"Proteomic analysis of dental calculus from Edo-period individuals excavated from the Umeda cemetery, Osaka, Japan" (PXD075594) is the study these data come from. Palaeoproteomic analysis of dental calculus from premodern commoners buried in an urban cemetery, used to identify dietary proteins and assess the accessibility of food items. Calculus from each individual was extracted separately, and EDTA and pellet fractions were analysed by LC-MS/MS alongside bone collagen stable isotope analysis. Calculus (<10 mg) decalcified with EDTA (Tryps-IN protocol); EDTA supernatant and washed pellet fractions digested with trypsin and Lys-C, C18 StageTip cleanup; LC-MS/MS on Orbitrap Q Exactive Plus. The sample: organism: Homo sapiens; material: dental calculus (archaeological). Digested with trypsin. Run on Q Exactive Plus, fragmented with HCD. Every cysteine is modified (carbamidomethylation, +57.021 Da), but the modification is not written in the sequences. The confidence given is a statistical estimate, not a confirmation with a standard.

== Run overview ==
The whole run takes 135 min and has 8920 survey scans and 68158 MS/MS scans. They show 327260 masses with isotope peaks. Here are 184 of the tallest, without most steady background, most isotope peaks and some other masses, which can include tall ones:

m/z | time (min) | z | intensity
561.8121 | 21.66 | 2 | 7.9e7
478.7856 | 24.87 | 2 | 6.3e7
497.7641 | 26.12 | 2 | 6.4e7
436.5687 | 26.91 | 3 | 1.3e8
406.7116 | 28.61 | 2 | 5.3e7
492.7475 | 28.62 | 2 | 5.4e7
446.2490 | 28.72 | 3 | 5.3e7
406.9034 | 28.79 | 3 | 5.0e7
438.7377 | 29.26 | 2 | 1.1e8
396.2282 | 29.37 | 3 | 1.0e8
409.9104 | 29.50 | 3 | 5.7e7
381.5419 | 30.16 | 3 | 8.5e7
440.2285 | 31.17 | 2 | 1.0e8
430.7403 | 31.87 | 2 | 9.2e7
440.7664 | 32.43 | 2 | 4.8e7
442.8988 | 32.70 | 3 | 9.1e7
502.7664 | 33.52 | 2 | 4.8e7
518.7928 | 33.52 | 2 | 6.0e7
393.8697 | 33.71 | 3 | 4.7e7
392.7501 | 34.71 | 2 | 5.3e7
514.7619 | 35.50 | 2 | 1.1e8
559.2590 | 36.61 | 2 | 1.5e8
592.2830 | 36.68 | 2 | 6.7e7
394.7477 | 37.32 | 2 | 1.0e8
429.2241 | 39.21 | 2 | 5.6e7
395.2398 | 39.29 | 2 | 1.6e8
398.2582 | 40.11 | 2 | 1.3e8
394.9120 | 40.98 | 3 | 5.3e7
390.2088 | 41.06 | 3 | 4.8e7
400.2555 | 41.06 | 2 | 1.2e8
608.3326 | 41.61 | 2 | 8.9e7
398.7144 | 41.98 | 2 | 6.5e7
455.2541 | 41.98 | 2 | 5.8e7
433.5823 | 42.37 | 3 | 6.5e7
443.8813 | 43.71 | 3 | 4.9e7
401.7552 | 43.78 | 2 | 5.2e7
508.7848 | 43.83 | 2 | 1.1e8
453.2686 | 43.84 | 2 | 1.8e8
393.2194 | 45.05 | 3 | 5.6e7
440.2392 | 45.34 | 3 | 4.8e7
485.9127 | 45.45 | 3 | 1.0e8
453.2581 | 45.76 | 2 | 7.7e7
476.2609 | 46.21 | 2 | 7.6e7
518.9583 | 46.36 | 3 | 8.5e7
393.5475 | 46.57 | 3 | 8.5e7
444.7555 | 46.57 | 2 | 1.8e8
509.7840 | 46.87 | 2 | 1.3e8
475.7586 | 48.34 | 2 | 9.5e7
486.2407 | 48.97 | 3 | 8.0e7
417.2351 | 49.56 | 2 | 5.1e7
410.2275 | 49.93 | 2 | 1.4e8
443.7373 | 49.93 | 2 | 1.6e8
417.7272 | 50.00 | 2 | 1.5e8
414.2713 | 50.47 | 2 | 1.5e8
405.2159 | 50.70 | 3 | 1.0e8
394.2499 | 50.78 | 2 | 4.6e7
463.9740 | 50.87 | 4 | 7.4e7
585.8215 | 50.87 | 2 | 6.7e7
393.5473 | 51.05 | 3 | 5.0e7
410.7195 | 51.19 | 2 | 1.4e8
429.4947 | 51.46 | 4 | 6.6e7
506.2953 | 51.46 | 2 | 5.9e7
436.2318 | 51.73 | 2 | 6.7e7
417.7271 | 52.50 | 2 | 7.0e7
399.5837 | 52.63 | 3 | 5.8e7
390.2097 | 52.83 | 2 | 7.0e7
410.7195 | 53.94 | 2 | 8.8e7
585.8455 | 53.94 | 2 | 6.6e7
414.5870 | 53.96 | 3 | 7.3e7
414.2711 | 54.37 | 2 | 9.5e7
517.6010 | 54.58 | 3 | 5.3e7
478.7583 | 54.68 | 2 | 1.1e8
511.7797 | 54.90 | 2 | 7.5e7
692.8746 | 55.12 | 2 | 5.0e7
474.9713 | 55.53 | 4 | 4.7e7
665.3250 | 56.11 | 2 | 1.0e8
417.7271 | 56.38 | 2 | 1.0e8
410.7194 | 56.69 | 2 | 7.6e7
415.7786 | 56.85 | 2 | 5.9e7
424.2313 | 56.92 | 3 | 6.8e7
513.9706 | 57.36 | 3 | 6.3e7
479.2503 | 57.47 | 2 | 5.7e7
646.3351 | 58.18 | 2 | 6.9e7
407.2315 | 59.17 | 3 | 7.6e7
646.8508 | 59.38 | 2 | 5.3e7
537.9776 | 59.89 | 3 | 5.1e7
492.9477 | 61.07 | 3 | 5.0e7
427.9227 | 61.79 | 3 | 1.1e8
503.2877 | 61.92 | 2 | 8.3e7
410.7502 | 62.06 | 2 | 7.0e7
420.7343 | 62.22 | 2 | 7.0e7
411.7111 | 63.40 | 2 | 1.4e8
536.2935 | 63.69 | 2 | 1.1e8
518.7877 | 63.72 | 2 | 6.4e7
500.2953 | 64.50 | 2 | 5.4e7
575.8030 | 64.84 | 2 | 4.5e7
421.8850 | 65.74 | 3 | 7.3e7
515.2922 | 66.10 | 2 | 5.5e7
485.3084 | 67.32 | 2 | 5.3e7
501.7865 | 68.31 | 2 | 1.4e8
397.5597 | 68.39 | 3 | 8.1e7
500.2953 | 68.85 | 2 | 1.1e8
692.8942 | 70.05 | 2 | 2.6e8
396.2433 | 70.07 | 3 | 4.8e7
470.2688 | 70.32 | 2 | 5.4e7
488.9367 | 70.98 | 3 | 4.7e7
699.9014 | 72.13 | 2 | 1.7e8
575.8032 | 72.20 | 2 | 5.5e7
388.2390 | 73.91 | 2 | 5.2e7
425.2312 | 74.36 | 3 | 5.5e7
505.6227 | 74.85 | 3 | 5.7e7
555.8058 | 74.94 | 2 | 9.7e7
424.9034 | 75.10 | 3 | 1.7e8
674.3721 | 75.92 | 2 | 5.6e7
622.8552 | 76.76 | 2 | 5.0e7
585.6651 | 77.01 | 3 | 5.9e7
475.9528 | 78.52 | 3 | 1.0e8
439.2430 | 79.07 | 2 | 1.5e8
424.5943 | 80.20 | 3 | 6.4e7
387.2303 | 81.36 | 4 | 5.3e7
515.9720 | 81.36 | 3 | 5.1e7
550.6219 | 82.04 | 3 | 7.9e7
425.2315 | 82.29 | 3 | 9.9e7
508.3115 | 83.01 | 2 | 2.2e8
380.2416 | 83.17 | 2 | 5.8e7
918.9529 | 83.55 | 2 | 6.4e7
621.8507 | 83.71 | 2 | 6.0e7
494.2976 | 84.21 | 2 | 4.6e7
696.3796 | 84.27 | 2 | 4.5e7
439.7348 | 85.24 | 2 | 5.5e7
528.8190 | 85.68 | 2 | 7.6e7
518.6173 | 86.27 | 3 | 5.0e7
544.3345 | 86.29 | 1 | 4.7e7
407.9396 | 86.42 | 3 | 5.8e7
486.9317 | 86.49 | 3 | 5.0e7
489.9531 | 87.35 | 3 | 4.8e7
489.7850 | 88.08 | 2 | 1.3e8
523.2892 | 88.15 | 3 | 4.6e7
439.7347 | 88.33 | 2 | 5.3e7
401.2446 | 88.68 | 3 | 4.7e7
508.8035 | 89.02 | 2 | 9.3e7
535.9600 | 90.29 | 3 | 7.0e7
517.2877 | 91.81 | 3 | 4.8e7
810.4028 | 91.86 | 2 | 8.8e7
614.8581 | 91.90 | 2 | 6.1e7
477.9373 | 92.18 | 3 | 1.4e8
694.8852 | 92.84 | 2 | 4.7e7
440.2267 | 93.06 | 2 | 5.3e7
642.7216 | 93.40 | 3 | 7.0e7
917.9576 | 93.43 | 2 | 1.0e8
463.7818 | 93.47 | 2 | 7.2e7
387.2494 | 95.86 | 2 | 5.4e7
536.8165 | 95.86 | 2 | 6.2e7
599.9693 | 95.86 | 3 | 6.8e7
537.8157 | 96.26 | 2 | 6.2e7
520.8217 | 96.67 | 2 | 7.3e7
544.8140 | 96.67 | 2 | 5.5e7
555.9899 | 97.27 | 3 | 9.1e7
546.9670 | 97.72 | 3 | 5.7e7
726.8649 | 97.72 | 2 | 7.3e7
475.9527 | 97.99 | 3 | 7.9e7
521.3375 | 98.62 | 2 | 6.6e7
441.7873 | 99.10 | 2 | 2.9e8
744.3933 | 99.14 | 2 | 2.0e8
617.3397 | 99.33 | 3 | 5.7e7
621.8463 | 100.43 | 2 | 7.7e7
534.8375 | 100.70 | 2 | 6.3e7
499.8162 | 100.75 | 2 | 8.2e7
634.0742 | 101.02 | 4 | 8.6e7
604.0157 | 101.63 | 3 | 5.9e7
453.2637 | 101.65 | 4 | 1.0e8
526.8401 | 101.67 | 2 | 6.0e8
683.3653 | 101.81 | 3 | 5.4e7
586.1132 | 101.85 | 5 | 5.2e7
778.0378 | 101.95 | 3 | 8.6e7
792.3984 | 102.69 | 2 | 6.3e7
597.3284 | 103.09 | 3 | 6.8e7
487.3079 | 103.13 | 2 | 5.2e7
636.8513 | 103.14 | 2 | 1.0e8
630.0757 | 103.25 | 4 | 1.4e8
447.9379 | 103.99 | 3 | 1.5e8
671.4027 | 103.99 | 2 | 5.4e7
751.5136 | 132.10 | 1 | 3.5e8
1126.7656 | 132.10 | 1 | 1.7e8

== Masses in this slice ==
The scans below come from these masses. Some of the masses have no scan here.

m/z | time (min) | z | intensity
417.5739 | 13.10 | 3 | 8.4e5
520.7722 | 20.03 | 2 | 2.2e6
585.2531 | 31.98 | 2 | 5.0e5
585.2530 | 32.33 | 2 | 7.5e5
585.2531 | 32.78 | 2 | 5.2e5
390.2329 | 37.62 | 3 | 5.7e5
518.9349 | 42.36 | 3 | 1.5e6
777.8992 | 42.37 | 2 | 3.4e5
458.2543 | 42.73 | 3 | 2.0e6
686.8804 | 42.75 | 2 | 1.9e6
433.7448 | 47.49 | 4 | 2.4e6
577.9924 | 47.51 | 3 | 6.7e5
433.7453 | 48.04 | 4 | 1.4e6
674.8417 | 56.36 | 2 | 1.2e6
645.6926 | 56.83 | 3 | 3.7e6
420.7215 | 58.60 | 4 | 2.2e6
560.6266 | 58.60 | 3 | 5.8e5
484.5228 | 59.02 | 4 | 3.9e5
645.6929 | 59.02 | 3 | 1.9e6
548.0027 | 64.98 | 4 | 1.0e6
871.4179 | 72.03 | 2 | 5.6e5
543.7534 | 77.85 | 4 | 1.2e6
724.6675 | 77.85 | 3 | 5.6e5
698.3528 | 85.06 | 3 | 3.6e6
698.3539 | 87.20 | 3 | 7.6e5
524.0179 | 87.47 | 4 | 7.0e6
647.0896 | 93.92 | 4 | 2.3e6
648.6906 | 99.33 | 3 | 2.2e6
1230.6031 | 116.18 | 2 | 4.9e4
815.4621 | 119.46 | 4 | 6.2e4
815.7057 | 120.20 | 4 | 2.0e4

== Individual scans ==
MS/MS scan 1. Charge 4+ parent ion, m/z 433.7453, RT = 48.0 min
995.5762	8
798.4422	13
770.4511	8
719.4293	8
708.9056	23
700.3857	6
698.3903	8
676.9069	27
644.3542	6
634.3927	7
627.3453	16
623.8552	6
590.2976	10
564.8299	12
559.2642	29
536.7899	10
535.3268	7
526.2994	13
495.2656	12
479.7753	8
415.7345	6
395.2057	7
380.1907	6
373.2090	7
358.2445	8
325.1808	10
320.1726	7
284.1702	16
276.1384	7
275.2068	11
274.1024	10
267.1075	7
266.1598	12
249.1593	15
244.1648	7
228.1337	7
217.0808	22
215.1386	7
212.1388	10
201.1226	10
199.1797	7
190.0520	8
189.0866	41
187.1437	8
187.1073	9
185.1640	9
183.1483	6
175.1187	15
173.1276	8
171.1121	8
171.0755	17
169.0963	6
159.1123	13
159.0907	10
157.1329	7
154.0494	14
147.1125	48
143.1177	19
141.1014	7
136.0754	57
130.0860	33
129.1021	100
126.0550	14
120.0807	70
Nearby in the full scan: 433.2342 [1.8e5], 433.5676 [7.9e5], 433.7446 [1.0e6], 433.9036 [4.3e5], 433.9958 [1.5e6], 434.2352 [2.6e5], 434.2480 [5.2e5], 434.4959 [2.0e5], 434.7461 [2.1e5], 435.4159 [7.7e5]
Call: VSEGIVRGVHYLM[+15.9949]KK, probability 99%
Peak assignments:
- y1-H2O, 129.1021
- Y immonium, 136.0754
- y1, 147.1125
- y1-NH3, 130.0860
- y12-CH4SO^2, 676.9069
- y12^2, 708.9056
- a2, 159.1123
- b8, 798.4422
- y2, 275.2068
- internal SEG, 274.1024
- b2, 187.1073
- a8, 770.4511
- y5, 698.3903
- y3-CH4SO, 358.2445
- y5-CH4SO, 634.3927
- y4, 535.3268
- y10^2, 623.8552
- b2-H2O, 169.0963

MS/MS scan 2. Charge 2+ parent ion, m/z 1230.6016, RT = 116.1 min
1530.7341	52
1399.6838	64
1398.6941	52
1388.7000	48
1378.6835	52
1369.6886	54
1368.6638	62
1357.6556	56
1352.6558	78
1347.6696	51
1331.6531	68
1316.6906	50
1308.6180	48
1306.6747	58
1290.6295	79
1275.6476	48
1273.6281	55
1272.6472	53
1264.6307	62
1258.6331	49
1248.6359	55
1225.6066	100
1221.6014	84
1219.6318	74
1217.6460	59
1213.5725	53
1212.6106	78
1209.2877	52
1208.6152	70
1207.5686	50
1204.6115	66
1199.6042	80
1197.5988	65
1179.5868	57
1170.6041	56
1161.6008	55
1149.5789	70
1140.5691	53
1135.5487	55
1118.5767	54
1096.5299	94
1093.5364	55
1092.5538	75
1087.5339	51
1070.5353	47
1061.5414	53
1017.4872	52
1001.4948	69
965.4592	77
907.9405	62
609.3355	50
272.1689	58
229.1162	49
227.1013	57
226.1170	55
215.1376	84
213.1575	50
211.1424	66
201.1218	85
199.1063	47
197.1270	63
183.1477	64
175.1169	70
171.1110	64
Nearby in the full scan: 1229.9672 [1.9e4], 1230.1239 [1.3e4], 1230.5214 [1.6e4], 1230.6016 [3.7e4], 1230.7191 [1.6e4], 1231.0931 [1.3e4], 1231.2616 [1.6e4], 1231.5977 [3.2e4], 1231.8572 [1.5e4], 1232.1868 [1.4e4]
Call: no peptide assigned

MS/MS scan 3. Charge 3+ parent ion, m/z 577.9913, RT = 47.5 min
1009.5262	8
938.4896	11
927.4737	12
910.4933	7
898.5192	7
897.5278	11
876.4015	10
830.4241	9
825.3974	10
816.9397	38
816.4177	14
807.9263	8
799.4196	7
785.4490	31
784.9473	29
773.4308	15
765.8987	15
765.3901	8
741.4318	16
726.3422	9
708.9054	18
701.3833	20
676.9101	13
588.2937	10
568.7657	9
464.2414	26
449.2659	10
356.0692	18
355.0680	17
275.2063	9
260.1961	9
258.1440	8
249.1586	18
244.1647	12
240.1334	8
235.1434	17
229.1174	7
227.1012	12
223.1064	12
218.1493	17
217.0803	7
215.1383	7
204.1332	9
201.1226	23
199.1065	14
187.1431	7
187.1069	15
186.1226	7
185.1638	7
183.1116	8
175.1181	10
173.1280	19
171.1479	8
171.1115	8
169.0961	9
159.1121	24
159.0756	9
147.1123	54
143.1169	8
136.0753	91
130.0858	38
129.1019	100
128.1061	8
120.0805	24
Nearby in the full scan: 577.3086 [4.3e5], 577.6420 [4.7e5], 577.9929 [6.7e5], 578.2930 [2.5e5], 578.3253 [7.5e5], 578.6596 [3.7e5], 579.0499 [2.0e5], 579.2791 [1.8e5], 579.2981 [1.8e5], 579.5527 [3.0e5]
The same neutral mass as scan 1, in a different charge state. Recurring here: scan 1's b2, y1, y2 and y12^2.
Call: VSEGIVRGVHYLM[+15.9949]KK, probability 98%
Peak assignments:
- y1-H2O, 129.1019
- Y immonium, 136.0753
- y1, 147.1123
- y1-NH3, 130.0858
- y14^2, 816.9397
- y14-CH4SO^2 M+1, 785.4490
- y14-CH4SO^2, 784.9473
- a2, 159.1121
- y12^2, 708.9054
- b7, 741.4318
- b2, 187.1069
- y13^2, 773.4308
- y12-CH4SO^2, 676.9101
- b9, 897.5278
- b9^2, 449.2659
- y2, 275.2063
- b2-H2O, 169.0961

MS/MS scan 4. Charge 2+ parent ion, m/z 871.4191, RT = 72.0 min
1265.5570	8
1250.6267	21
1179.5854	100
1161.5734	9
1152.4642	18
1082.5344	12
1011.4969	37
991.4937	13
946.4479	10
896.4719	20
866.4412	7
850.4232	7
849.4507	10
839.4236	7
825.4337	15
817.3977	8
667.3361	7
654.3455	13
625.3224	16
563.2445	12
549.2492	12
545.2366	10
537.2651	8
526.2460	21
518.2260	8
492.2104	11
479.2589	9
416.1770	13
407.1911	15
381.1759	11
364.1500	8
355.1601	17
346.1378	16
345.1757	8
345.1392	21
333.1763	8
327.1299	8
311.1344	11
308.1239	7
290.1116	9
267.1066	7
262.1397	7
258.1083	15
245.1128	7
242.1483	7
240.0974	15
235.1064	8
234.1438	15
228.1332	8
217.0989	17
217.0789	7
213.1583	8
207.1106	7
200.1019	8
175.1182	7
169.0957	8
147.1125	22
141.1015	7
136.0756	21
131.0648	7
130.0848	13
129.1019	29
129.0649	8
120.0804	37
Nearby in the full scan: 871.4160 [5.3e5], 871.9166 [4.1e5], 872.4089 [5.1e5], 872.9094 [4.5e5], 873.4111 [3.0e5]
Call: FSEQAPAN[+0.9840]ASIVYESK, probability 99%
Peak assignments:
- y11, 1179.5854
- y9, 1011.4969
- F immonium, 120.0804
- y1-H2O, 129.1019
- y1, 147.1125
- internal SEQ, 345.1392
- y12, 1250.6267
- y4, 526.2460
- Y immonium, 136.0756
- y8, 896.4719
- internal APAN[+0.9840], 355.1601
- b2-H2O, 217.0989
- b3-H2O, 346.1378
- y5, 625.3224
- internal EQ-H2O, 240.0974
- y7, 825.4337
- y2, 234.1438
- internal EQ, 258.1083
- internal SEQA, 416.1770
- y1-NH3, 130.0848
- y10, 1082.5344
- b5, 563.2445
- b4, 492.2104
- b5-H2O, 545.2366
- y11-H2O, 1161.5734
- internal QA, 200.1019
- y3-H2O, 345.1757
- internal AP, 169.0957
- internal SEQ-H2O, 327.1299
- b2, 235.1064
- b3, 364.1500
- internal IV, 213.1583
- a2, 207.1106
- internal AP-CO, 141.1015

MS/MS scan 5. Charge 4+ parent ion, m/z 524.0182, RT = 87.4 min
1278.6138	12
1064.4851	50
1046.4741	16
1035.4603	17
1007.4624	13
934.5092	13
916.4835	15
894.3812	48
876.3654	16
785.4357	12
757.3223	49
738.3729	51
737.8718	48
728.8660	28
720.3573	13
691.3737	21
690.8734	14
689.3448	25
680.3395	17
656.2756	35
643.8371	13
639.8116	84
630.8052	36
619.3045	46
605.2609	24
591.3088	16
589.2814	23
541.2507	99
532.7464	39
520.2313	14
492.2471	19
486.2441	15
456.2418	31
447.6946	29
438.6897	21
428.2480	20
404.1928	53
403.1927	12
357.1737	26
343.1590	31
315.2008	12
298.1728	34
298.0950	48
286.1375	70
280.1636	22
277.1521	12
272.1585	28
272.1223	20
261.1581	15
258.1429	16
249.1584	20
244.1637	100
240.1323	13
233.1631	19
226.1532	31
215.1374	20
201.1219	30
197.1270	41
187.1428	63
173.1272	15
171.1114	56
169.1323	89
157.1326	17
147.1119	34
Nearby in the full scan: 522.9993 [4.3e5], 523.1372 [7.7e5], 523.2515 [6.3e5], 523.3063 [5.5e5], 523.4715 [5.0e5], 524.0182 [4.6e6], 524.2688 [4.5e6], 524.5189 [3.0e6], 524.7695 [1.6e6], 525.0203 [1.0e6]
Call: AVGDLYPVTIGLHTDHCPK, probability 99%
Peak assignments:
- y2, 244.1637
- y4, 541.2507
- internal PV-CO, 169.1323
- y11^2, 639.8116
- internal GDL, 286.1375
- internal TI-CO, 187.1428
- b2, 171.1114
- y3, 404.1928
- y13^2 M+1, 738.3729
- y9, 1064.4851
- y6, 757.3223
- y7, 894.3812
- y13^2, 737.8718
- internal HC, 298.0950
- b6, 619.3045
- internal PV, 197.1270
- y9^2, 532.7464
- y11-H2O^2, 630.8052
- y5, 656.2756
- y1, 147.1119
- internal PVT, 298.1728
- b4, 343.1590
- b5, 456.2418
- y2-H2O, 226.1532
- internal VT, 201.1219
- y7^2, 447.6946
- internal TIG, 272.1585
- y13-H2O^2, 728.8660
- y12^2, 689.3448
- internal PVT-H2O, 280.1636
- y7-H2O^2, 438.6897
- internal TI, 215.1374
- internal VGD, 272.1223
- internal LY-CO, 249.1584
- a5, 428.2480
- y13^3, 492.2471
- y12-H2O^2, 680.3395
- y7-H2O, 876.3654
- a6, 591.3088
- y9-H2O, 1046.4741
- internal VT-CO, 173.1272
- y8, 1007.4624
- y11, 1278.6138
- internal LY, 277.1521

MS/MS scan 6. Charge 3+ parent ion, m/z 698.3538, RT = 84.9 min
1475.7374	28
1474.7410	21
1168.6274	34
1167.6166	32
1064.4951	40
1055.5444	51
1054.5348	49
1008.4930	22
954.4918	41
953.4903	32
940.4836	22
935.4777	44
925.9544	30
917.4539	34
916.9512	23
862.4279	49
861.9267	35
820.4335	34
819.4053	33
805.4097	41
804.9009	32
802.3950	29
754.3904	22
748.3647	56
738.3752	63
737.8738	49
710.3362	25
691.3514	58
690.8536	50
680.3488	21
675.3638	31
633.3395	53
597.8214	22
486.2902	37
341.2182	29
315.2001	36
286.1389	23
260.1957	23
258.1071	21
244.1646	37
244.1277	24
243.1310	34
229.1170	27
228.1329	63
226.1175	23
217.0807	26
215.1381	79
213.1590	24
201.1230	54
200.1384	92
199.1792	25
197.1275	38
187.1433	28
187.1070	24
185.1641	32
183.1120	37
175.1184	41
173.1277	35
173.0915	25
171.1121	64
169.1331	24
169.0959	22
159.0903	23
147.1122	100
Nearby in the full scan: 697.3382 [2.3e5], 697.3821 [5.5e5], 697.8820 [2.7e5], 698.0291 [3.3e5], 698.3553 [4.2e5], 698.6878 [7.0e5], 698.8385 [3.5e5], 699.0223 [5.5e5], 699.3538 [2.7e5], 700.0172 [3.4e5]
Call: IEQNLDDAAVYAGRSAFPR, probability 90%
Peak assignments:
- a2, 215.1381
- y13^2 M+1, 691.3514
- y14^2, 748.3647
- y12^2, 633.3395
- y13^2, 690.8536
- y16^2 M+1, 862.4279
- y15^2 M+1, 805.4097
- y1, 175.1184
- y16^2, 861.9267
- b2, 243.1310
- y17-NH3^2, 917.4539
- y15^2, 804.9009
- y17^2, 925.9544
- b15^2, 802.3950
- y17-H2O^2, 916.9512
- y11^2, 597.8214
- internal DAA, 258.1071

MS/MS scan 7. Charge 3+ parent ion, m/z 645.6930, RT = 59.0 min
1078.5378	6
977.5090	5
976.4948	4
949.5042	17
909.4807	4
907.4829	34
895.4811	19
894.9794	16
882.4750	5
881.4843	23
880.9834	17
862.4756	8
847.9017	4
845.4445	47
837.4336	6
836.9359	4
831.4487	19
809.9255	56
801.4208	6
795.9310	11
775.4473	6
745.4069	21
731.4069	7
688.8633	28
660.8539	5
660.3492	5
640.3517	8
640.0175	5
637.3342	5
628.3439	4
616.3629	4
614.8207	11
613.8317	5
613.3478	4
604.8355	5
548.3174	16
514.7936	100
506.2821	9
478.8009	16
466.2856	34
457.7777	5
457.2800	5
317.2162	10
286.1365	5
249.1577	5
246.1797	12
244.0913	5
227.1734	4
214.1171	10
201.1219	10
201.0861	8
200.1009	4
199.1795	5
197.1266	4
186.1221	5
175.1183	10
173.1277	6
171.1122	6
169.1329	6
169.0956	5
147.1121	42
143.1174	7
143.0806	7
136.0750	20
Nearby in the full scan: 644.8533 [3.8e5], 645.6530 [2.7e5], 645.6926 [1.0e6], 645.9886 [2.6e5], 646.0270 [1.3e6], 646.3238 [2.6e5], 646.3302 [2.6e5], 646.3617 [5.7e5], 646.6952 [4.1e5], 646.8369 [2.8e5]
Call: RVIVTTSRDYQGLEAVK, probability 99%
Peak assignments:
- b9^2, 514.7936
- b14^2, 809.9255
- b15^2, 845.4445
- y1, 147.1121
- y8, 907.4829
- b12^2, 688.8633
- y16-H2O^2 M+1, 881.4843
- b13^2, 745.4069
- Y immonium, 136.0750
- b16^2 M+1, 895.4811
- y15-H2O^2, 831.4487
- y16-H2O^2, 880.9834
- b16^2, 894.9794
- y2, 246.1797
- y3, 317.2162
- internal VT, 201.1219
- b9-NH3^2, 506.2821
- internal EA, 201.0861
- prec-NH3^3 M+1, 640.3517
- internal GL-CO, 143.1174
- internal VT-CO, 173.1277
- internal GL, 171.1122
- b15-NH3^2 M+1, 837.4336
- b14-NH3^2, 801.4208
- b8^2 M+1, 457.7777
- prec-NH3^3, 640.0175
- b11^2 M+1, 660.8539
- b8^2, 457.2800
- b11^2, 660.3492
- b15-NH3^2, 836.9359
- y6, 616.3629
Likely also present: AAAESSNLPLYR (2+), giving b2 143.0806, y1 175.1183, b3 214.1171, y4 548.3174, y7 862.4756, y8 949.5042

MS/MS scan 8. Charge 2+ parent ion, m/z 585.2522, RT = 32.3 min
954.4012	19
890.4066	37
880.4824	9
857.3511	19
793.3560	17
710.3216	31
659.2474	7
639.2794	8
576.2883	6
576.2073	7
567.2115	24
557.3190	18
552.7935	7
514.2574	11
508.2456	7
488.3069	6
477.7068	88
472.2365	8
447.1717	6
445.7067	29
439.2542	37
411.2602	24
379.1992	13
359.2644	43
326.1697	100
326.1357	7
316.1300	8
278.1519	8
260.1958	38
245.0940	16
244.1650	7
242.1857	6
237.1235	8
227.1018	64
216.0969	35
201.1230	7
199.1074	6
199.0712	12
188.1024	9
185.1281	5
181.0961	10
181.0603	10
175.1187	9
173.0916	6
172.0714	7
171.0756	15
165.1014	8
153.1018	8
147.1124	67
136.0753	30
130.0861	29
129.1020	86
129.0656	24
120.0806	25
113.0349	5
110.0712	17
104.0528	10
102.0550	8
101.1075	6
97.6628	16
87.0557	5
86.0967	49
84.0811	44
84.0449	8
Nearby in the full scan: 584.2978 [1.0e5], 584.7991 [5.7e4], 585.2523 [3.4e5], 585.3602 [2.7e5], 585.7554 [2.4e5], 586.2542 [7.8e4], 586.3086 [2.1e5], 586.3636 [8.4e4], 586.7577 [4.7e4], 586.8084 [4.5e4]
Call: TNPM[+15.9949]AMETMK, probability 99%
Peak assignments:
- y8^2, 477.7068
- y1-H2O, 129.1020
- y1, 147.1124
- K-NH3 immonium, 84.0811
- y8-CH4SO, 890.4066
- b2, 216.0969
- y6, 710.3216
- y8-CH4SO^2, 445.7067
- y1-NH3, 130.0861
- y8, 954.4012
- y7, 857.3511
- y7-CH4SO, 793.3560
- y3, 379.1992
- b2-NH3, 199.0712
- M immonium, 104.0528
- a2, 188.1024
- y5, 639.2794
- E-H2O immonium, 84.0449
- internal PM[+15.9949]A, 316.1300
- y2, 278.1519
- E immonium, 102.0550
- y4, 508.2456
- K immonium, 101.1075
- internal PM[+15.9949]AM, 447.1717
- N immonium, 87.0557

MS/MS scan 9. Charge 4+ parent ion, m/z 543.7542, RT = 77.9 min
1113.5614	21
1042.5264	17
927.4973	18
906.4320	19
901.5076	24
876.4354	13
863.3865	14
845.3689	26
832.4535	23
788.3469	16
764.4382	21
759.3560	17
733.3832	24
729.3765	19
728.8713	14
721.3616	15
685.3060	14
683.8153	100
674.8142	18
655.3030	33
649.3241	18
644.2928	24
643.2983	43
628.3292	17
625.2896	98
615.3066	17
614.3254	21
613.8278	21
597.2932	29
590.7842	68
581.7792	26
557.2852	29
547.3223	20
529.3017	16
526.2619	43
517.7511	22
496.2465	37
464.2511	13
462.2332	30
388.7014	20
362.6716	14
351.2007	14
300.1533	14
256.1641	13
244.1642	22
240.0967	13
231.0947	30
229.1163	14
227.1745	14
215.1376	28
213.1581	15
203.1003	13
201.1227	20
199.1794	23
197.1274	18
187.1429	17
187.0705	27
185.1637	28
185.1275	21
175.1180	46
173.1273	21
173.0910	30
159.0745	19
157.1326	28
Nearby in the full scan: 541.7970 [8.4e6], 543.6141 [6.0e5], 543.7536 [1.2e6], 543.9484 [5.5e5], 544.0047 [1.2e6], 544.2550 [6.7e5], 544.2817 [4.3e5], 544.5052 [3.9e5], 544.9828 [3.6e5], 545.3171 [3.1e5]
Call: EIRDEYGEEQFMQWRR, probability 99%
Peak assignments:
- y10^2, 683.8153
- b5-H2O, 625.2896
- y8^2, 590.7842
- y1, 175.1180
- y7^2, 526.2619
- b5, 643.2983
- b4-H2O, 496.2465
- y9^2, 655.3030
- y6^2, 462.2332
- a2, 215.1376
- internal GE, 187.0705
- b7-H2O, 845.3689
- y8-H2O^2, 581.7792
- y7-NH3^2, 517.7511
- y5^2, 388.7014
- y6-NH3, 906.4320
- internal GE-CO, 159.0745
- y10-H2O^2, 674.8142
- y4-NH3, 628.3292
- a5, 615.3066
- b6-H2O, 788.3469
- b7, 863.3865

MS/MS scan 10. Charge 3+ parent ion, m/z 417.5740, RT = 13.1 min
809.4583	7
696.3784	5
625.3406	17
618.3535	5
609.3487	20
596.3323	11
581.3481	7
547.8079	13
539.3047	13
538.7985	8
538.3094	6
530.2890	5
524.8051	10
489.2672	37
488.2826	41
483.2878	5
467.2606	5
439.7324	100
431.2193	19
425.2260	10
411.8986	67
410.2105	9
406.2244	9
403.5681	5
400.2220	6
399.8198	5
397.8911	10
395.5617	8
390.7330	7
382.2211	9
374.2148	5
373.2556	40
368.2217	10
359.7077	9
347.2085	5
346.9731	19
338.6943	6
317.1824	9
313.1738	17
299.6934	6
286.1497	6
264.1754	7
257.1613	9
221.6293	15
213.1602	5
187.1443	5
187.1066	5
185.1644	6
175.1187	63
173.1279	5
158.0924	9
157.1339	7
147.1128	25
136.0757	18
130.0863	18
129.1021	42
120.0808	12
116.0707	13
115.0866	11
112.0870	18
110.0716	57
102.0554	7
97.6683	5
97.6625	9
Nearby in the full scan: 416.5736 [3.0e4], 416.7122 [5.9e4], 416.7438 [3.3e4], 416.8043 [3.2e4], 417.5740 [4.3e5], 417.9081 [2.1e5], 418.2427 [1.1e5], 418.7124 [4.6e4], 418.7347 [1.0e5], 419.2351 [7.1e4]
Call: RERIAHDVVR, probability 99%
Peak assignments:
- b7^2, 439.7324
- prec-NH3^3, 411.8986
- y1, 175.1187
- H immonium, 110.0716
- y4, 488.2826
- y3, 373.2556
- b8^2, 489.2672
- b5-NH3, 609.3487
- b7-NH3^2, 431.2193
- R-NH3 immonium, 112.0870
- y5, 625.3406
- y5^2, 313.1738
- b3^2, 221.6293
- y9^2, 547.8079
- b3-NH3, 425.2260
- b6^2, 382.2211
- y1-NH3, 158.0924
- y2-NH3, 257.1613
- b9^2, 538.7985
- y7, 809.4583
- E immonium, 102.0554
- b4-NH3, 538.3094
- b2, 286.1497
- y6, 696.3784
- y8^2, 483.2878
- b9-NH3^2, 530.2890

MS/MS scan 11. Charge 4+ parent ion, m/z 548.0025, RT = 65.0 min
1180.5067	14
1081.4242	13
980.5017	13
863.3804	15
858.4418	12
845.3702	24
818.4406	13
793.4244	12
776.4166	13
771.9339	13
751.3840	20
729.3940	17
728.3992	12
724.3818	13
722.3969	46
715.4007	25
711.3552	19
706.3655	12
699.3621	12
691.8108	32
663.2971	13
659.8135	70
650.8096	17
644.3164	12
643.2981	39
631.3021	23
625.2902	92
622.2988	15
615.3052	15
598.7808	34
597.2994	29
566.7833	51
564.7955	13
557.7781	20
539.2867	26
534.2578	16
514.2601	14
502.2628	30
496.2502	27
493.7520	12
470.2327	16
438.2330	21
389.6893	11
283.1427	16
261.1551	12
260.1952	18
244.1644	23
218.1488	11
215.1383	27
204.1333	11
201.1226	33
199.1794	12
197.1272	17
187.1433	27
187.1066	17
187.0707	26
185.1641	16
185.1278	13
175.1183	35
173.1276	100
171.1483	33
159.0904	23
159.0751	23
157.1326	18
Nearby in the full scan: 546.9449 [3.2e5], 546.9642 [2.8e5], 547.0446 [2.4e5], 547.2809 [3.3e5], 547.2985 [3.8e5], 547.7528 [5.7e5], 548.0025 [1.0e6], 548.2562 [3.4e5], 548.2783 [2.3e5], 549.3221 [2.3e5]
Call: EIRDEYGEEQFM[+15.9949]QWRR isolated at M+1, probability 95%
Peak assignments:
- b5-H2O, 625.2902
- y10-CH4SO^2, 659.8135
- y8-CH4SO^2, 566.7833
- b5, 643.2981
- y1, 175.1183
- y8^2, 598.7808
- y10^2, 691.8108
- y7-CH4SO^2, 502.2628
- a2, 215.1383
- b4-H2O, 496.2502
- b7-H2O, 845.3702
- W immonium, 159.0904
- y9-CH4SO^2, 631.3021
- y6-CH4SO^2, 438.2330
- y6^2, 470.2327
- y7^2, 534.2578
- a5, 615.3052
- b7, 863.3804
- b4, 514.2601
- y9^2, 663.2971

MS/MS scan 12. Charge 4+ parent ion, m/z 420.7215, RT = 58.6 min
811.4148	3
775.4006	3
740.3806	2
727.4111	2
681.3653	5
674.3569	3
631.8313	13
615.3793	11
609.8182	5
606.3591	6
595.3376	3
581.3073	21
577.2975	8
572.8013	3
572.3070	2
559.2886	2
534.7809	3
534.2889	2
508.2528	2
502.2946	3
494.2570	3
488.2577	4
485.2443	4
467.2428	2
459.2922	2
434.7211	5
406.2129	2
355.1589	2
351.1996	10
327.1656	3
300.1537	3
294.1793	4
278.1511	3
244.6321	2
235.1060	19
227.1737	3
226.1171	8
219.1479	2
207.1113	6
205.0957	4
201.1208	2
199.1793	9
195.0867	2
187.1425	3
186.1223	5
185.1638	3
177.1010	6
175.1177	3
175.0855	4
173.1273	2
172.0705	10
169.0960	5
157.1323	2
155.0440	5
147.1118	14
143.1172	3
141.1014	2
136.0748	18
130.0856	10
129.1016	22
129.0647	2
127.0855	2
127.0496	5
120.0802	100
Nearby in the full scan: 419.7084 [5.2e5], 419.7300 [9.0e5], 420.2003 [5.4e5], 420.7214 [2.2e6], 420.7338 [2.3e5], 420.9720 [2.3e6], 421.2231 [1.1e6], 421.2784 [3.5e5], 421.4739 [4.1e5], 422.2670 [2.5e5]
Call: FGNVTPRVSYAHGFK, probability 99%
Peak assignments:
- F immonium, 120.0802
- y1-H2O, 129.1016
- y10^2, 581.3073
- internal YA, 235.1060
- Y immonium, 136.0748
- y1, 147.1118
- y11^2, 631.8313
- internal GN, 172.0705
- y1-NH3, 130.0856
- y3, 351.1996
- internal YA-CO, 207.1113
- a2, 177.1010
- y12^2, 681.3653
- y2, 294.1793
- b2, 205.0957
- y4, 488.2577
- internal PRVSYA, 674.3569
- internal VT-CO, 173.1273
- y5, 559.2886
- internal VT, 201.1208
- y4^2, 244.6321
- internal HG, 195.0867
- y10-H2O^2, 572.3070

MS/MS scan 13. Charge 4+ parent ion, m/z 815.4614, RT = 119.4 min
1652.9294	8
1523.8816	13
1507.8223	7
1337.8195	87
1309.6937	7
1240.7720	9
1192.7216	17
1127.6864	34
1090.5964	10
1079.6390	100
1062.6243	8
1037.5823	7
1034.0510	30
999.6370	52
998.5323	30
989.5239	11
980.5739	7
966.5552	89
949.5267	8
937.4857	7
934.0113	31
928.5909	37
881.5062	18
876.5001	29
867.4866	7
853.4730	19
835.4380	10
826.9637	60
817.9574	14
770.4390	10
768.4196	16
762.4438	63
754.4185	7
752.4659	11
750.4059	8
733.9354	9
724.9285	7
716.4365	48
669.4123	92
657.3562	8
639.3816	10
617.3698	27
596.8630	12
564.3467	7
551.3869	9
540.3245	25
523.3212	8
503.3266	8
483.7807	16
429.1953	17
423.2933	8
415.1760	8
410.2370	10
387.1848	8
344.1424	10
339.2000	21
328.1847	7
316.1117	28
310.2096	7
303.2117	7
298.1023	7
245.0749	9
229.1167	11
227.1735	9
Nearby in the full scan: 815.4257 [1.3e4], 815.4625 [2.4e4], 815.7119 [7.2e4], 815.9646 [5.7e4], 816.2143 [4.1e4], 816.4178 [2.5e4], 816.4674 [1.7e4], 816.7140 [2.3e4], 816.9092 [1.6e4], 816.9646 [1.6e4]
Call: VVESNKPVLIIAEDVEGEPLQALVVNSIRK, probability 99%
Peak assignments:
- b10, 1079.6390
- y12^2, 669.4123
- b9, 966.5552
- y12, 1337.8195
- y14^2, 762.4438
- y15^2, 826.9637
- y6, 716.4365
- y8, 928.5909
- y10, 1127.6864
- y17^2, 934.0113
- y19^2, 1034.0510
- y18^2, 998.5323
- y16^2, 876.5001
- internal AED, 316.1117
- y5, 617.3698
- b10^2, 540.3245
- internal PLQ, 339.2000
- b8, 853.4730
- internal IAED, 429.1953
- b11, 1192.7216
- b9^2, 483.7807
- y15-H2O^2, 817.9574
- y14, 1523.8816
- b11^2, 596.8630
- internal VE, 229.1167
- y18-H2O^2, 989.5239
- y20^2, 1090.5964
- internal PLQA, 410.2370
- internal EDV, 344.1424
- internal LI, 227.1735
- y11, 1240.7720
- internal ED, 245.0749
- y13^2, 733.9354
- y4, 503.3266
- y15, 1652.9294
- b6, 657.3562
- internal PLQAL, 523.3212
- internal PVLI, 423.2933
- b9-NH3, 949.5267
- y10^2, 564.3467
- b3, 328.1847
- internal PVL, 310.2096
- y2, 303.2117
- y16-H2O^2, 867.4866
- y13-H2O^2, 724.9285
- b14, 1507.8223
- internal AED-H2O, 298.1023

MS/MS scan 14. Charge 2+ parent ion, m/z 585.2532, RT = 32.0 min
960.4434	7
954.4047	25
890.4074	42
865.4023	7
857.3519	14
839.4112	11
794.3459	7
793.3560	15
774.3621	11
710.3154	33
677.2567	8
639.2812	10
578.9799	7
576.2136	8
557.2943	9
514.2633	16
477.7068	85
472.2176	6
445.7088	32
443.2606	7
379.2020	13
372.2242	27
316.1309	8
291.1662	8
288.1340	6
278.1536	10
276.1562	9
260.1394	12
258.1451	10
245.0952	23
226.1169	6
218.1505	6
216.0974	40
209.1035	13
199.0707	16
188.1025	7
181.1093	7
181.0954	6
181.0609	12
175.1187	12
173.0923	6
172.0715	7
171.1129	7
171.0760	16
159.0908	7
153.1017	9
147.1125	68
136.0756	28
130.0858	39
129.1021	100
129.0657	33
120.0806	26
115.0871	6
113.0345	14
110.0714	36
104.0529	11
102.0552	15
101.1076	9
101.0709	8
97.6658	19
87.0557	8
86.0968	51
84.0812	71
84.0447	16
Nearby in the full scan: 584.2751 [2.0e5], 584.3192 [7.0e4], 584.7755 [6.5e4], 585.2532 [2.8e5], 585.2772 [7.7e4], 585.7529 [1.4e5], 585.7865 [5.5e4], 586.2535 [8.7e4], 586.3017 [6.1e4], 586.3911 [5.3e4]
The same precursor as scan 8 and at about the same time. The peaks in common include scan 8's y1, y2, y3, y5, y6, y7, y8 and y8^2.
Call: TNPM[+15.9949]AMETMK, probability 99%
Peak assignments:
- y1-H2O, 129.1021
- y8^2, 477.7068
- K-NH3 immonium, 84.0812
- y1, 147.1125
- y8-CH4SO, 890.4074
- b2, 216.0974
- y1-NH3, 130.0858
- y6, 710.3154
- y8-CH4SO^2, 445.7088
- y8, 954.4047
- b2-NH3, 199.0707
- E-H2O immonium, 84.0447
- y7-CH4SO, 793.3560
- E immonium, 102.0552
- y7, 857.3519
- y3, 379.2020
- y2-H2O, 260.1394
- M immonium, 104.0529
- y2, 278.1536
- y5, 639.2812
- K immonium, 101.1076
- internal PM[+15.9949]AME, 576.2136
- internal PM[+15.9949]A, 316.1309
- N immonium, 87.0557
- internal PM[+15.9949]AMET, 677.2567
- a2, 188.1025

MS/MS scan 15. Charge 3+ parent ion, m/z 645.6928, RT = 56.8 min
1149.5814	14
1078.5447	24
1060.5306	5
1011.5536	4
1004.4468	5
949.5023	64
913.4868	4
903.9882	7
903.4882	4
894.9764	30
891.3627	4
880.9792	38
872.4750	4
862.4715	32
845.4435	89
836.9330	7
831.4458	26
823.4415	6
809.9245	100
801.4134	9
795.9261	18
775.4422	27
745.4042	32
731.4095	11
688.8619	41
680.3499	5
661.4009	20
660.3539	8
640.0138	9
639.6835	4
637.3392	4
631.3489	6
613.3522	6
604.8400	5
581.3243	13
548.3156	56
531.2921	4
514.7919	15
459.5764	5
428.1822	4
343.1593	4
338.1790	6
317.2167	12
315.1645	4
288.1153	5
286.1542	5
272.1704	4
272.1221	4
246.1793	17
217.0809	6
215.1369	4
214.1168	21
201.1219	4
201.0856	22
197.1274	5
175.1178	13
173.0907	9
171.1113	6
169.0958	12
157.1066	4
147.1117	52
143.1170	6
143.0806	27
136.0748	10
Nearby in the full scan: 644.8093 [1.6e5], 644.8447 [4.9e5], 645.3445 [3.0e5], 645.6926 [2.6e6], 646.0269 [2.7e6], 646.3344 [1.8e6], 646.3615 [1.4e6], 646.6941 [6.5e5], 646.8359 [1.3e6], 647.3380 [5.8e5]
The same precursor as scan 7, but 2 min earlier. Shared peaks include that scan's b12^2, b13^2, b14^2, b15^2, b16^2, y1, y2 and y3.
Call: RVIVTTSRDYQGLEAVK, probability 90%
Peak assignments:
- b14^2, 809.9245
- b15^2, 845.4435
- y1, 147.1117
- b12^2, 688.8619
- y16-H2O^2, 880.9792
- b13^2, 745.4042
- b16^2, 894.9764
- y15-H2O^2, 831.4458
- internal EA, 201.0856
- y2, 246.1793
- b9^2, 514.7919
- y3, 317.2167
- Y immonium, 136.0748
- b14-NH3^2, 801.4134
- internal EA-CO, 173.0907
- prec-NH3^3, 640.0138
- b11^2, 660.3539
- b15-NH3^2, 836.9330
- internal GL, 171.1113
- internal GL-CO, 143.1170
- b12-NH3^2, 680.3499
- prec-H2O^3, 639.6835
- internal VT, 201.1219
- b9-NH3, 1011.5536
Likely also present: AAAESSNLPLYR (2+), giving b2 143.0806, y1 175.1178, b3 214.1168, y2 338.1790, b4 343.1593, y4 548.3156, y5 661.4009, y6 775.4422, y7 862.4715, y8 949.5023, y9 1078.5447, y10 1149.5814

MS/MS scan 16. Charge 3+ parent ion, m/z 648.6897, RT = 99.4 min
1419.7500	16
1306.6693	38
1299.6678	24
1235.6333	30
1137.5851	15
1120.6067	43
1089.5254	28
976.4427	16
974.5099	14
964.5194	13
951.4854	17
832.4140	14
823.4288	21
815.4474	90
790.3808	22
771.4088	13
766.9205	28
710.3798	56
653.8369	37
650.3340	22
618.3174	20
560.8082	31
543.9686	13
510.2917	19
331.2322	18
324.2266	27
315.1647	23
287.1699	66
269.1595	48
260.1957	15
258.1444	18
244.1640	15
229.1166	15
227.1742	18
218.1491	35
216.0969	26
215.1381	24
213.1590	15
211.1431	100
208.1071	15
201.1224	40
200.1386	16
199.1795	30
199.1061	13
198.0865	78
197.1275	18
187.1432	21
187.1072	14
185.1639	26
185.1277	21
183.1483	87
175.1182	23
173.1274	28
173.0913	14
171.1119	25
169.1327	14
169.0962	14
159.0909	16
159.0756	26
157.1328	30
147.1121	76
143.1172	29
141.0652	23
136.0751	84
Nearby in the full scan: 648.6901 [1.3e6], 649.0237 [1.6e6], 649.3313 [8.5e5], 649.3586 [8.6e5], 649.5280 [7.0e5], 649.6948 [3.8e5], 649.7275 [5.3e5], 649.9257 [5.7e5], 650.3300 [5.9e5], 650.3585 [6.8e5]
Call: GTGVPLIADGGIRFSGDIAK, probability 99%
Peak assignments:
- y16^2, 815.4474
- b3-H2O, 198.0865
- y1, 147.1121
- a4, 287.1699
- y14^2, 710.3798
- y11, 1120.6067
- y2-NH3, 201.1224
- y13, 1306.6693
- y13^2, 653.8369
- y2, 218.1491
- y11^2, 560.8082
- y12, 1235.6333
- y15^2, 766.9205
- internal PLI, 324.2266
- b2, 159.0756
- b3, 216.0969
- b4, 315.1647
- b2-H2O, 141.0652
- y12^2, 618.3174
- internal PLIAD, 510.2917
- y3, 331.2322
- internal TGV, 258.1444
- y2-H2O, 200.1386
- y14, 1419.7500

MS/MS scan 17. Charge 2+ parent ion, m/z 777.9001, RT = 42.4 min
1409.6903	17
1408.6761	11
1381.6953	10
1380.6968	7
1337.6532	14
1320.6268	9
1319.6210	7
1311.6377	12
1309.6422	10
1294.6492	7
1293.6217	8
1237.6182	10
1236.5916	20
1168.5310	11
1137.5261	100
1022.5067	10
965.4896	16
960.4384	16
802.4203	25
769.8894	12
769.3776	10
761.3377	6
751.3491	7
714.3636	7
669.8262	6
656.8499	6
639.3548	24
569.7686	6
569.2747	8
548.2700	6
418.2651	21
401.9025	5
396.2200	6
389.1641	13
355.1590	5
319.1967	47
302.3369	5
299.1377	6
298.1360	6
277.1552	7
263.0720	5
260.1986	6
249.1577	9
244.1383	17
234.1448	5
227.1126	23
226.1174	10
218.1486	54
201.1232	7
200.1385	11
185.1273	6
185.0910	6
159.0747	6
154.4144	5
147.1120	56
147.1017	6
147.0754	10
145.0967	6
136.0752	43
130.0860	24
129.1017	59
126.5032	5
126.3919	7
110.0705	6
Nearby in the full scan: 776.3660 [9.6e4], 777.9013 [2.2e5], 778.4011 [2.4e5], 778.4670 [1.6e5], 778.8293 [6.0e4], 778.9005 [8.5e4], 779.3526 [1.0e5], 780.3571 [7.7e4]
Call: SRPQAVYYGDVTAK, probability 99%
Peak assignments:
- b10, 1137.5261
- y1-H2O, 129.1017
- y1, 147.1120
- y2, 218.1486
- y3, 319.1967
- Y immonium, 136.0752
- b7, 802.4203
- y1-NH3, 130.0860
- b6, 639.3548
- b2-NH3, 227.1126
- y4, 418.2651
- b11, 1236.5916
- b2, 244.1383
- b13 M+1, 1409.6903
- b8, 965.4896
- b12, 1337.6532
- y12, 1311.6377
- b13, 1408.6761
- y2-H2O, 200.1385
- a12, 1309.6422
- internal PQ, 226.1174
- b9, 1022.5067
- prec-NH3^2, 769.3776
- b12-NH3, 1320.6268
- y12-H2O, 1293.6217
- b10^2, 569.2747
- y2-NH3, 201.1232
- y12-NH3, 1294.6492
- b12-H2O, 1319.6210
- internal PQAV, 396.2200

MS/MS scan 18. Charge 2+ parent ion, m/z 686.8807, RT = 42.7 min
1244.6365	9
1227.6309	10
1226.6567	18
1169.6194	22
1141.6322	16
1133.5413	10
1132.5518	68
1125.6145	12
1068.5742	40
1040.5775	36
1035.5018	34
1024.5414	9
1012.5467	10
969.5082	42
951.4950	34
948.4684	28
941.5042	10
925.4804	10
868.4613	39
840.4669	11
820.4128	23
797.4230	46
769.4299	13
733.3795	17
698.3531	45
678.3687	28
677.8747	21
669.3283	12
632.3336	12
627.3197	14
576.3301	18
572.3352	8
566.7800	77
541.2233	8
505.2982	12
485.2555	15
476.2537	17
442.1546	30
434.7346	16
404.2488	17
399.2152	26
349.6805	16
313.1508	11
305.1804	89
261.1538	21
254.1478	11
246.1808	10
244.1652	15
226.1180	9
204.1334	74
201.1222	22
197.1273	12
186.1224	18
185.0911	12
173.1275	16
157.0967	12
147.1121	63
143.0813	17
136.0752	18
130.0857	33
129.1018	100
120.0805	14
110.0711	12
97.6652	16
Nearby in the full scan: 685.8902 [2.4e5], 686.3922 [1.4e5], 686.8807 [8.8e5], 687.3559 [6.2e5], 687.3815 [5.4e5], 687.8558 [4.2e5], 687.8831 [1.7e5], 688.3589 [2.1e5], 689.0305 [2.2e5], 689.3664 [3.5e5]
Call: RNENLAVATVTGK, probability 99%
Peak assignments:
- y1-H2O, 129.1018
- y3, 305.1804
- y2, 204.1334
- y1, 147.1121
- b7, 797.4230
- b6, 698.3531
- b9, 969.5082
- b10, 1068.5742
- b8, 868.4613
- a10, 1040.5775
- b9-H2O, 951.4950
- y1-NH3, 130.0857
- prec-NH3^2, 678.3687
- b7^2, 399.2152
- internal TV, 201.1222
- b11, 1169.6194
- prec-H2O^2, 677.8747
- y6, 576.3301
- b12, 1226.6567
- y2-H2O, 186.1224
- b9-H2O^2, 476.2537
- y4, 404.2488
- b6^2, 349.6805
- a11, 1141.6322
- b8^2, 434.7346
- internal TV-CO, 173.1275
- b9^2, 485.2555
- b5, 627.3197
- a7, 769.4299
- y5, 505.2982
- a8, 840.4669

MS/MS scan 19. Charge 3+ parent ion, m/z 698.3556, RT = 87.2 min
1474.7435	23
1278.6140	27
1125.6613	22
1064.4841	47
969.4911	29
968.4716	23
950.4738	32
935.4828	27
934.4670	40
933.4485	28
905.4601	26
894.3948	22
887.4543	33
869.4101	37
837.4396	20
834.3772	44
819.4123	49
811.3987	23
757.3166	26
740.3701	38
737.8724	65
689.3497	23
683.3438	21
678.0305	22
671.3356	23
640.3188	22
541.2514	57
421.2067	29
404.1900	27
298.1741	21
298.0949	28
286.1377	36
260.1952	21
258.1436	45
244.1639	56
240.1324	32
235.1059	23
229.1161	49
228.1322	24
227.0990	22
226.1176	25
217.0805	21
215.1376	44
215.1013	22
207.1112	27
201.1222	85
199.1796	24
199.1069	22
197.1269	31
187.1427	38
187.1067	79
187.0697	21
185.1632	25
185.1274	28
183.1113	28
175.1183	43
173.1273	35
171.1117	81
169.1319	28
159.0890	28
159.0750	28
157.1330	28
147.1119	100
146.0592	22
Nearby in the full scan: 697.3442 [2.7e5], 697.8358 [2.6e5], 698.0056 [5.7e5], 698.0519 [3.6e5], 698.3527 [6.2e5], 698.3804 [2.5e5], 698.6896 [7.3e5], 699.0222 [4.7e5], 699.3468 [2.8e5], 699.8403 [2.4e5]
The same neutral mass as scan 5, at another charge and at about the same time. The peaks in common include scan 5's y3, y4, y6, y7, y9, y11, y12^2 and y13^2.
Call: AVGDLYPVTIGLHTDHCPK, probability 99%
Peak assignments:
- y1, 147.1119
- b2, 171.1117
- y13^2, 737.8724
- y4, 541.2514
- y2, 244.1639
- y14^2, 819.4123
- y9, 1064.4841
- internal GDL, 286.1377
- y16^2, 933.4485
- y11, 1278.6140
- y3, 404.1900
- y6, 757.3166
- b3, 228.1322
- y13, 1474.7435
- y12^2, 689.3497
- y7, 894.3948
- internal PVT, 298.1741

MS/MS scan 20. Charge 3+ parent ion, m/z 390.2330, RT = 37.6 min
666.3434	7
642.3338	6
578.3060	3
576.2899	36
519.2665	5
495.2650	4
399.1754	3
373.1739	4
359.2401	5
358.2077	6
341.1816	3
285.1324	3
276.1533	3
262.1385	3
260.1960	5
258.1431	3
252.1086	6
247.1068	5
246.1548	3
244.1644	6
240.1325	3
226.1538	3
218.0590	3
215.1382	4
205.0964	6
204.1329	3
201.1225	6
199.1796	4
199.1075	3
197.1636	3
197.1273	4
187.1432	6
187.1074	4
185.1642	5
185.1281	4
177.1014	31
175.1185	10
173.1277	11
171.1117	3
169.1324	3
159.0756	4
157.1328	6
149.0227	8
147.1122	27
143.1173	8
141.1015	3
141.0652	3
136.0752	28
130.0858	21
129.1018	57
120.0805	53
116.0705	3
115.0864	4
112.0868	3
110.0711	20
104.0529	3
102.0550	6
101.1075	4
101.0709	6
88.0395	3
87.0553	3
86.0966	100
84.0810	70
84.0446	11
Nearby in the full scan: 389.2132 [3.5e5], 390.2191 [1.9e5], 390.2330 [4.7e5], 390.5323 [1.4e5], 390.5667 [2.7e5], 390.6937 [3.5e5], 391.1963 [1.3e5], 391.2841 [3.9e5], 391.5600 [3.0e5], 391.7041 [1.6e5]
Call: KLATIFHNPK, probability 99%
Peak assignments:
- L/I immonium, 86.0966
- K-NH3 immonium, 84.0810
- y1-H2O, 129.1018
- F immonium, 120.0805
- y1, 147.1122
- y1-NH3, 130.0858
- H immonium, 110.0711
- y5, 642.3338
- y2, 244.1644
- y3, 358.2077
- y4, 495.2650
- a1, 101.1075
- y2-H2O, 226.1538
- y3-NH3, 341.1816
- internal FHN, 399.1754
- N immonium, 87.0553

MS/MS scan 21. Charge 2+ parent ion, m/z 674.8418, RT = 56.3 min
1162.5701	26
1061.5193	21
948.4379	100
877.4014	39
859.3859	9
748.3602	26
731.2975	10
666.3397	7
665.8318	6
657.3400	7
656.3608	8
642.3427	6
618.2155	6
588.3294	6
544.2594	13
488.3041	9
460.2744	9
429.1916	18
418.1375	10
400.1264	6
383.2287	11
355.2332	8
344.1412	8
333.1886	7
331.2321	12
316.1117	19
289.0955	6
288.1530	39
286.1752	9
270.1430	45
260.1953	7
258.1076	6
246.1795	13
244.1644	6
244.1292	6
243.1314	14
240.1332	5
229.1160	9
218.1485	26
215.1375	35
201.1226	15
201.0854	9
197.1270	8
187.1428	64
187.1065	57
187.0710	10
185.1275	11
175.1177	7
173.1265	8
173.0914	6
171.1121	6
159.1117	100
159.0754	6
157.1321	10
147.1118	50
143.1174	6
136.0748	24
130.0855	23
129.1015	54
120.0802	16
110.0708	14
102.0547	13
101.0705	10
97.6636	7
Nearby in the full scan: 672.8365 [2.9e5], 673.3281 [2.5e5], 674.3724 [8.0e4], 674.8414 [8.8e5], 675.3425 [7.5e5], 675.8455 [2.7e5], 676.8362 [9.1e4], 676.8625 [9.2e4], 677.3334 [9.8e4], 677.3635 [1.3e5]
Call: SVTLAECQELAK, probability 99%
Peak assignments:
- a2, 159.1117
- y8, 948.4379
- internal TL-CO, 187.1428
- b2, 187.1065
- y1-H2O, 129.1015
- y1, 147.1118
- b3-H2O, 270.1430
- y7, 877.4014
- b3, 288.1530
- internal TL, 215.1375
- y10, 1162.5701
- y6, 748.3602
- y2, 218.1485
- y1-NH3, 130.0855
- y9, 1061.5193
- y2-NH3, 201.1226
- internal EL, 243.1314
- E immonium, 102.0547
- y3, 331.2321
- b4-H2O, 383.2287
- internal LA, 185.1275
- Q immonium, 101.0705
- internal ECQ, 418.1375
- internal LA-CO, 157.1321
- internal TLA, 286.1752
- y4, 460.2744
- y7-H2O, 859.3859
- internal AE, 201.0854
- internal TL-H2O, 197.1270
- prec-H2O^2 M+1, 666.3397
- internal QE, 258.1076
- internal AE-CO, 173.0914
- internal CQ, 289.0955
- y5, 588.3294
- prec-H2O^2, 665.8318
- internal ECQ-H2O, 400.1264

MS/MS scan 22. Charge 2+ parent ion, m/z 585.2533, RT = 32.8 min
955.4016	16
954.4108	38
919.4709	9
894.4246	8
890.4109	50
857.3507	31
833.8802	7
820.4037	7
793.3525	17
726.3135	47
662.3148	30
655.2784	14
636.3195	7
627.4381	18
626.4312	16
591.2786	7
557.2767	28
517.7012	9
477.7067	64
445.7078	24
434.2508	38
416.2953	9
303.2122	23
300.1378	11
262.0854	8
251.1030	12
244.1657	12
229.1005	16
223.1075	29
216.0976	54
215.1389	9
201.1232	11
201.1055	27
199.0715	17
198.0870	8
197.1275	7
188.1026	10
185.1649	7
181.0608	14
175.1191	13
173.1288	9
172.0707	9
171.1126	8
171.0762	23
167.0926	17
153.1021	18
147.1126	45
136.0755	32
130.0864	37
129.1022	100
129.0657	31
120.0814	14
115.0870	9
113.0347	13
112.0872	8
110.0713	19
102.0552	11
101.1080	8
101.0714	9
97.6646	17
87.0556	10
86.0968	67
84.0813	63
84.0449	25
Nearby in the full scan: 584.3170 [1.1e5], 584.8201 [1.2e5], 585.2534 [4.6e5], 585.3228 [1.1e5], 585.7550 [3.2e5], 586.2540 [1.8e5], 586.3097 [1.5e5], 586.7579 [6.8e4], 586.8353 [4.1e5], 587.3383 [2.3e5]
Call: TNPMAM[+15.9949]ETMK, probability 50%; alternatively TNPMAMETM[+15.9949]K, probability 50%
Peak assignments (first sequence):
- y1-H2O, 129.1022
- y8^2, 477.7067
- K-NH3 immonium, 84.0813
- b2, 216.0976
- y8-CH4SO, 890.4109
- y6, 726.3135
- y1, 147.1126
- y8, 954.4108
- y1-NH3, 130.0864
- y7, 857.3507
- y6-CH4SO, 662.3148
- E-H2O immonium, 84.0449
- y8-CH4SO^2, 445.7078
- y7-CH4SO, 793.3525
- b2-NH3, 199.0715
- y5, 655.2784
- E immonium, 102.0552
- internal PMA, 300.1378
- N immonium, 87.0556
- a2, 188.1026
- b2-H2O, 198.0870
- K immonium, 101.1080
- y5-CH4SO, 591.2786

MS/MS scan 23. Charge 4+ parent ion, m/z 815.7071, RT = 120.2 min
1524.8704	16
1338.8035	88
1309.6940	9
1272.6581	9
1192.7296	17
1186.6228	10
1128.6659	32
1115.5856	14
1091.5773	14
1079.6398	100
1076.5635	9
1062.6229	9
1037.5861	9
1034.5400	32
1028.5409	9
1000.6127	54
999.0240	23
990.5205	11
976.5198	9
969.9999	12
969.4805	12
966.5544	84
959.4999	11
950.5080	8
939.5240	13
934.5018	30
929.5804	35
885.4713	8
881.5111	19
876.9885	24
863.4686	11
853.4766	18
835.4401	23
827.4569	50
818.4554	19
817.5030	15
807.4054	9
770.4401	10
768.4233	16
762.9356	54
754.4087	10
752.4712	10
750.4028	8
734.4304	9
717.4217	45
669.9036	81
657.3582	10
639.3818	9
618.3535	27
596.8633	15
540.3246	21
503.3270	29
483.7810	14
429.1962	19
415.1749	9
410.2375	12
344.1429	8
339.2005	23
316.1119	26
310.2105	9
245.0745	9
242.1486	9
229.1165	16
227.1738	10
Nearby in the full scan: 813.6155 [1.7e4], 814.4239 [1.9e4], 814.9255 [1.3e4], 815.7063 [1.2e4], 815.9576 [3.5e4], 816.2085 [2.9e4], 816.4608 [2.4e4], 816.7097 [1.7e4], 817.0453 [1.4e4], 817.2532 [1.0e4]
Relative to scan 13, the neutral mass is about 0.98 Da heavier. Shared peaks include that scan's b8, b9, b9^2, b10, b10^2, b11, b11^2 and y4. Shifted by that mass: scan 13's y5 to 618.3535, y6 to 717.4217, y8 to 929.5804, y10 to 1128.6659, y12 to 1338.8035.
Call: VVESNKPVLIIAEDVEGEPLQALVVN[+0.9840]SIRK, probability 98%
Peak assignments:
- b10, 1079.6398
- y12, 1338.8035
- b9, 966.5544
- y12^2, 669.9036
- y9, 1000.6127
- y14^2, 762.9356
- y15^2, 827.4569
- y6, 717.4217
- y8, 929.5804
- y19^2, 1034.5400
- y10, 1128.6659
- y17^2, 934.5018
- y4, 503.3270
- y5, 618.3535
- internal AED, 316.1119
- y16^2, 876.9885
- internal PLQ, 339.2005
- y18^2, 999.0240
- b10^2, 540.3246
- y15-H2O^2, 818.4554
- internal IAED, 429.1962
- b8, 853.4766
- b11, 1192.7296
- y14, 1524.8704
- internal VE, 229.1165
- b11^2, 596.8633
- b9^2, 483.7810
- internal PLQA, 410.2375
- y18-NH3^2, 990.5205
- internal LI, 227.1738
- b6, 657.3582
- b7, 754.4087
- internal ED, 245.0745
- y13^2, 734.4304
- internal LQ, 242.1486
- internal PVL, 310.2105
- b10-NH3, 1062.6229
- internal EDV, 344.1429

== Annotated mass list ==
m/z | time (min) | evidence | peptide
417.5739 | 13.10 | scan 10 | RERIAHDVVR
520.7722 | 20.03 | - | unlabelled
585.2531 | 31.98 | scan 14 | TNPM[+15.9949]AMETMK
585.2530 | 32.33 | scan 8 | TNPM[+15.9949]AMETMK
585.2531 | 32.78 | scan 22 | TNPMAM[+15.9949]ETMK (site uncertain)
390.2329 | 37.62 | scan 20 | KLATIFHNPK
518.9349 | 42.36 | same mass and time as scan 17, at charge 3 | SRPQAVYYGDVTAK
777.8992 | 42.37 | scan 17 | SRPQAVYYGDVTAK
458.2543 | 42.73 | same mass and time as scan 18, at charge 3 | RNENLAVATVTGK
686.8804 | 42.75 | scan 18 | RNENLAVATVTGK
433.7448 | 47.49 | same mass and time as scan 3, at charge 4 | VSEGIVRGVHYLM[+15.9949]KK
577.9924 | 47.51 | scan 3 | VSEGIVRGVHYLM[+15.9949]KK
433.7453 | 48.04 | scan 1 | VSEGIVRGVHYLM[+15.9949]KK
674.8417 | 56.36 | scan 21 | SVTLAECQELAK
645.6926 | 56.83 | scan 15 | RVIVTTSRDYQGLEAVK
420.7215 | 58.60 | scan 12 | FGNVTPRVSYAHGFK
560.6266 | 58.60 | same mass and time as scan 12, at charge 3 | FGNVTPRVSYAHGFK
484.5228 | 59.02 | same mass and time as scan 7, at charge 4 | RVIVTTSRDYQGLEAVK
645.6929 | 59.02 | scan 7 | RVIVTTSRDYQGLEAVK
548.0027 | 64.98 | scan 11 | EIRDEYGEEQFM[+15.9949]QWRR isolated at M+1
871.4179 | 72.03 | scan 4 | FSEQAPAN[+0.9840]ASIVYESK
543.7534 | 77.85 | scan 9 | EIRDEYGEEQFMQWRR
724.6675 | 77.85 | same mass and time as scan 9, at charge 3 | EIRDEYGEEQFMQWRR
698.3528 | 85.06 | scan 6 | IEQNLDDAAVYAGRSAFPR
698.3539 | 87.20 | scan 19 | AVGDLYPVTIGLHTDHCPK
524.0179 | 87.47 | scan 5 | AVGDLYPVTIGLHTDHCPK
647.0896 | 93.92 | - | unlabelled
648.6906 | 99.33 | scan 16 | GTGVPLIADGGIRFSGDIAK
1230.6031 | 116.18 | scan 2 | unlabelled
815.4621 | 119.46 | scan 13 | VVESNKPVLIIAEDVEGEPLQALVVNSIRK
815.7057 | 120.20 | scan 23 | VVESNKPVLIIAEDVEGEPLQALVVN[+0.9840]SIRK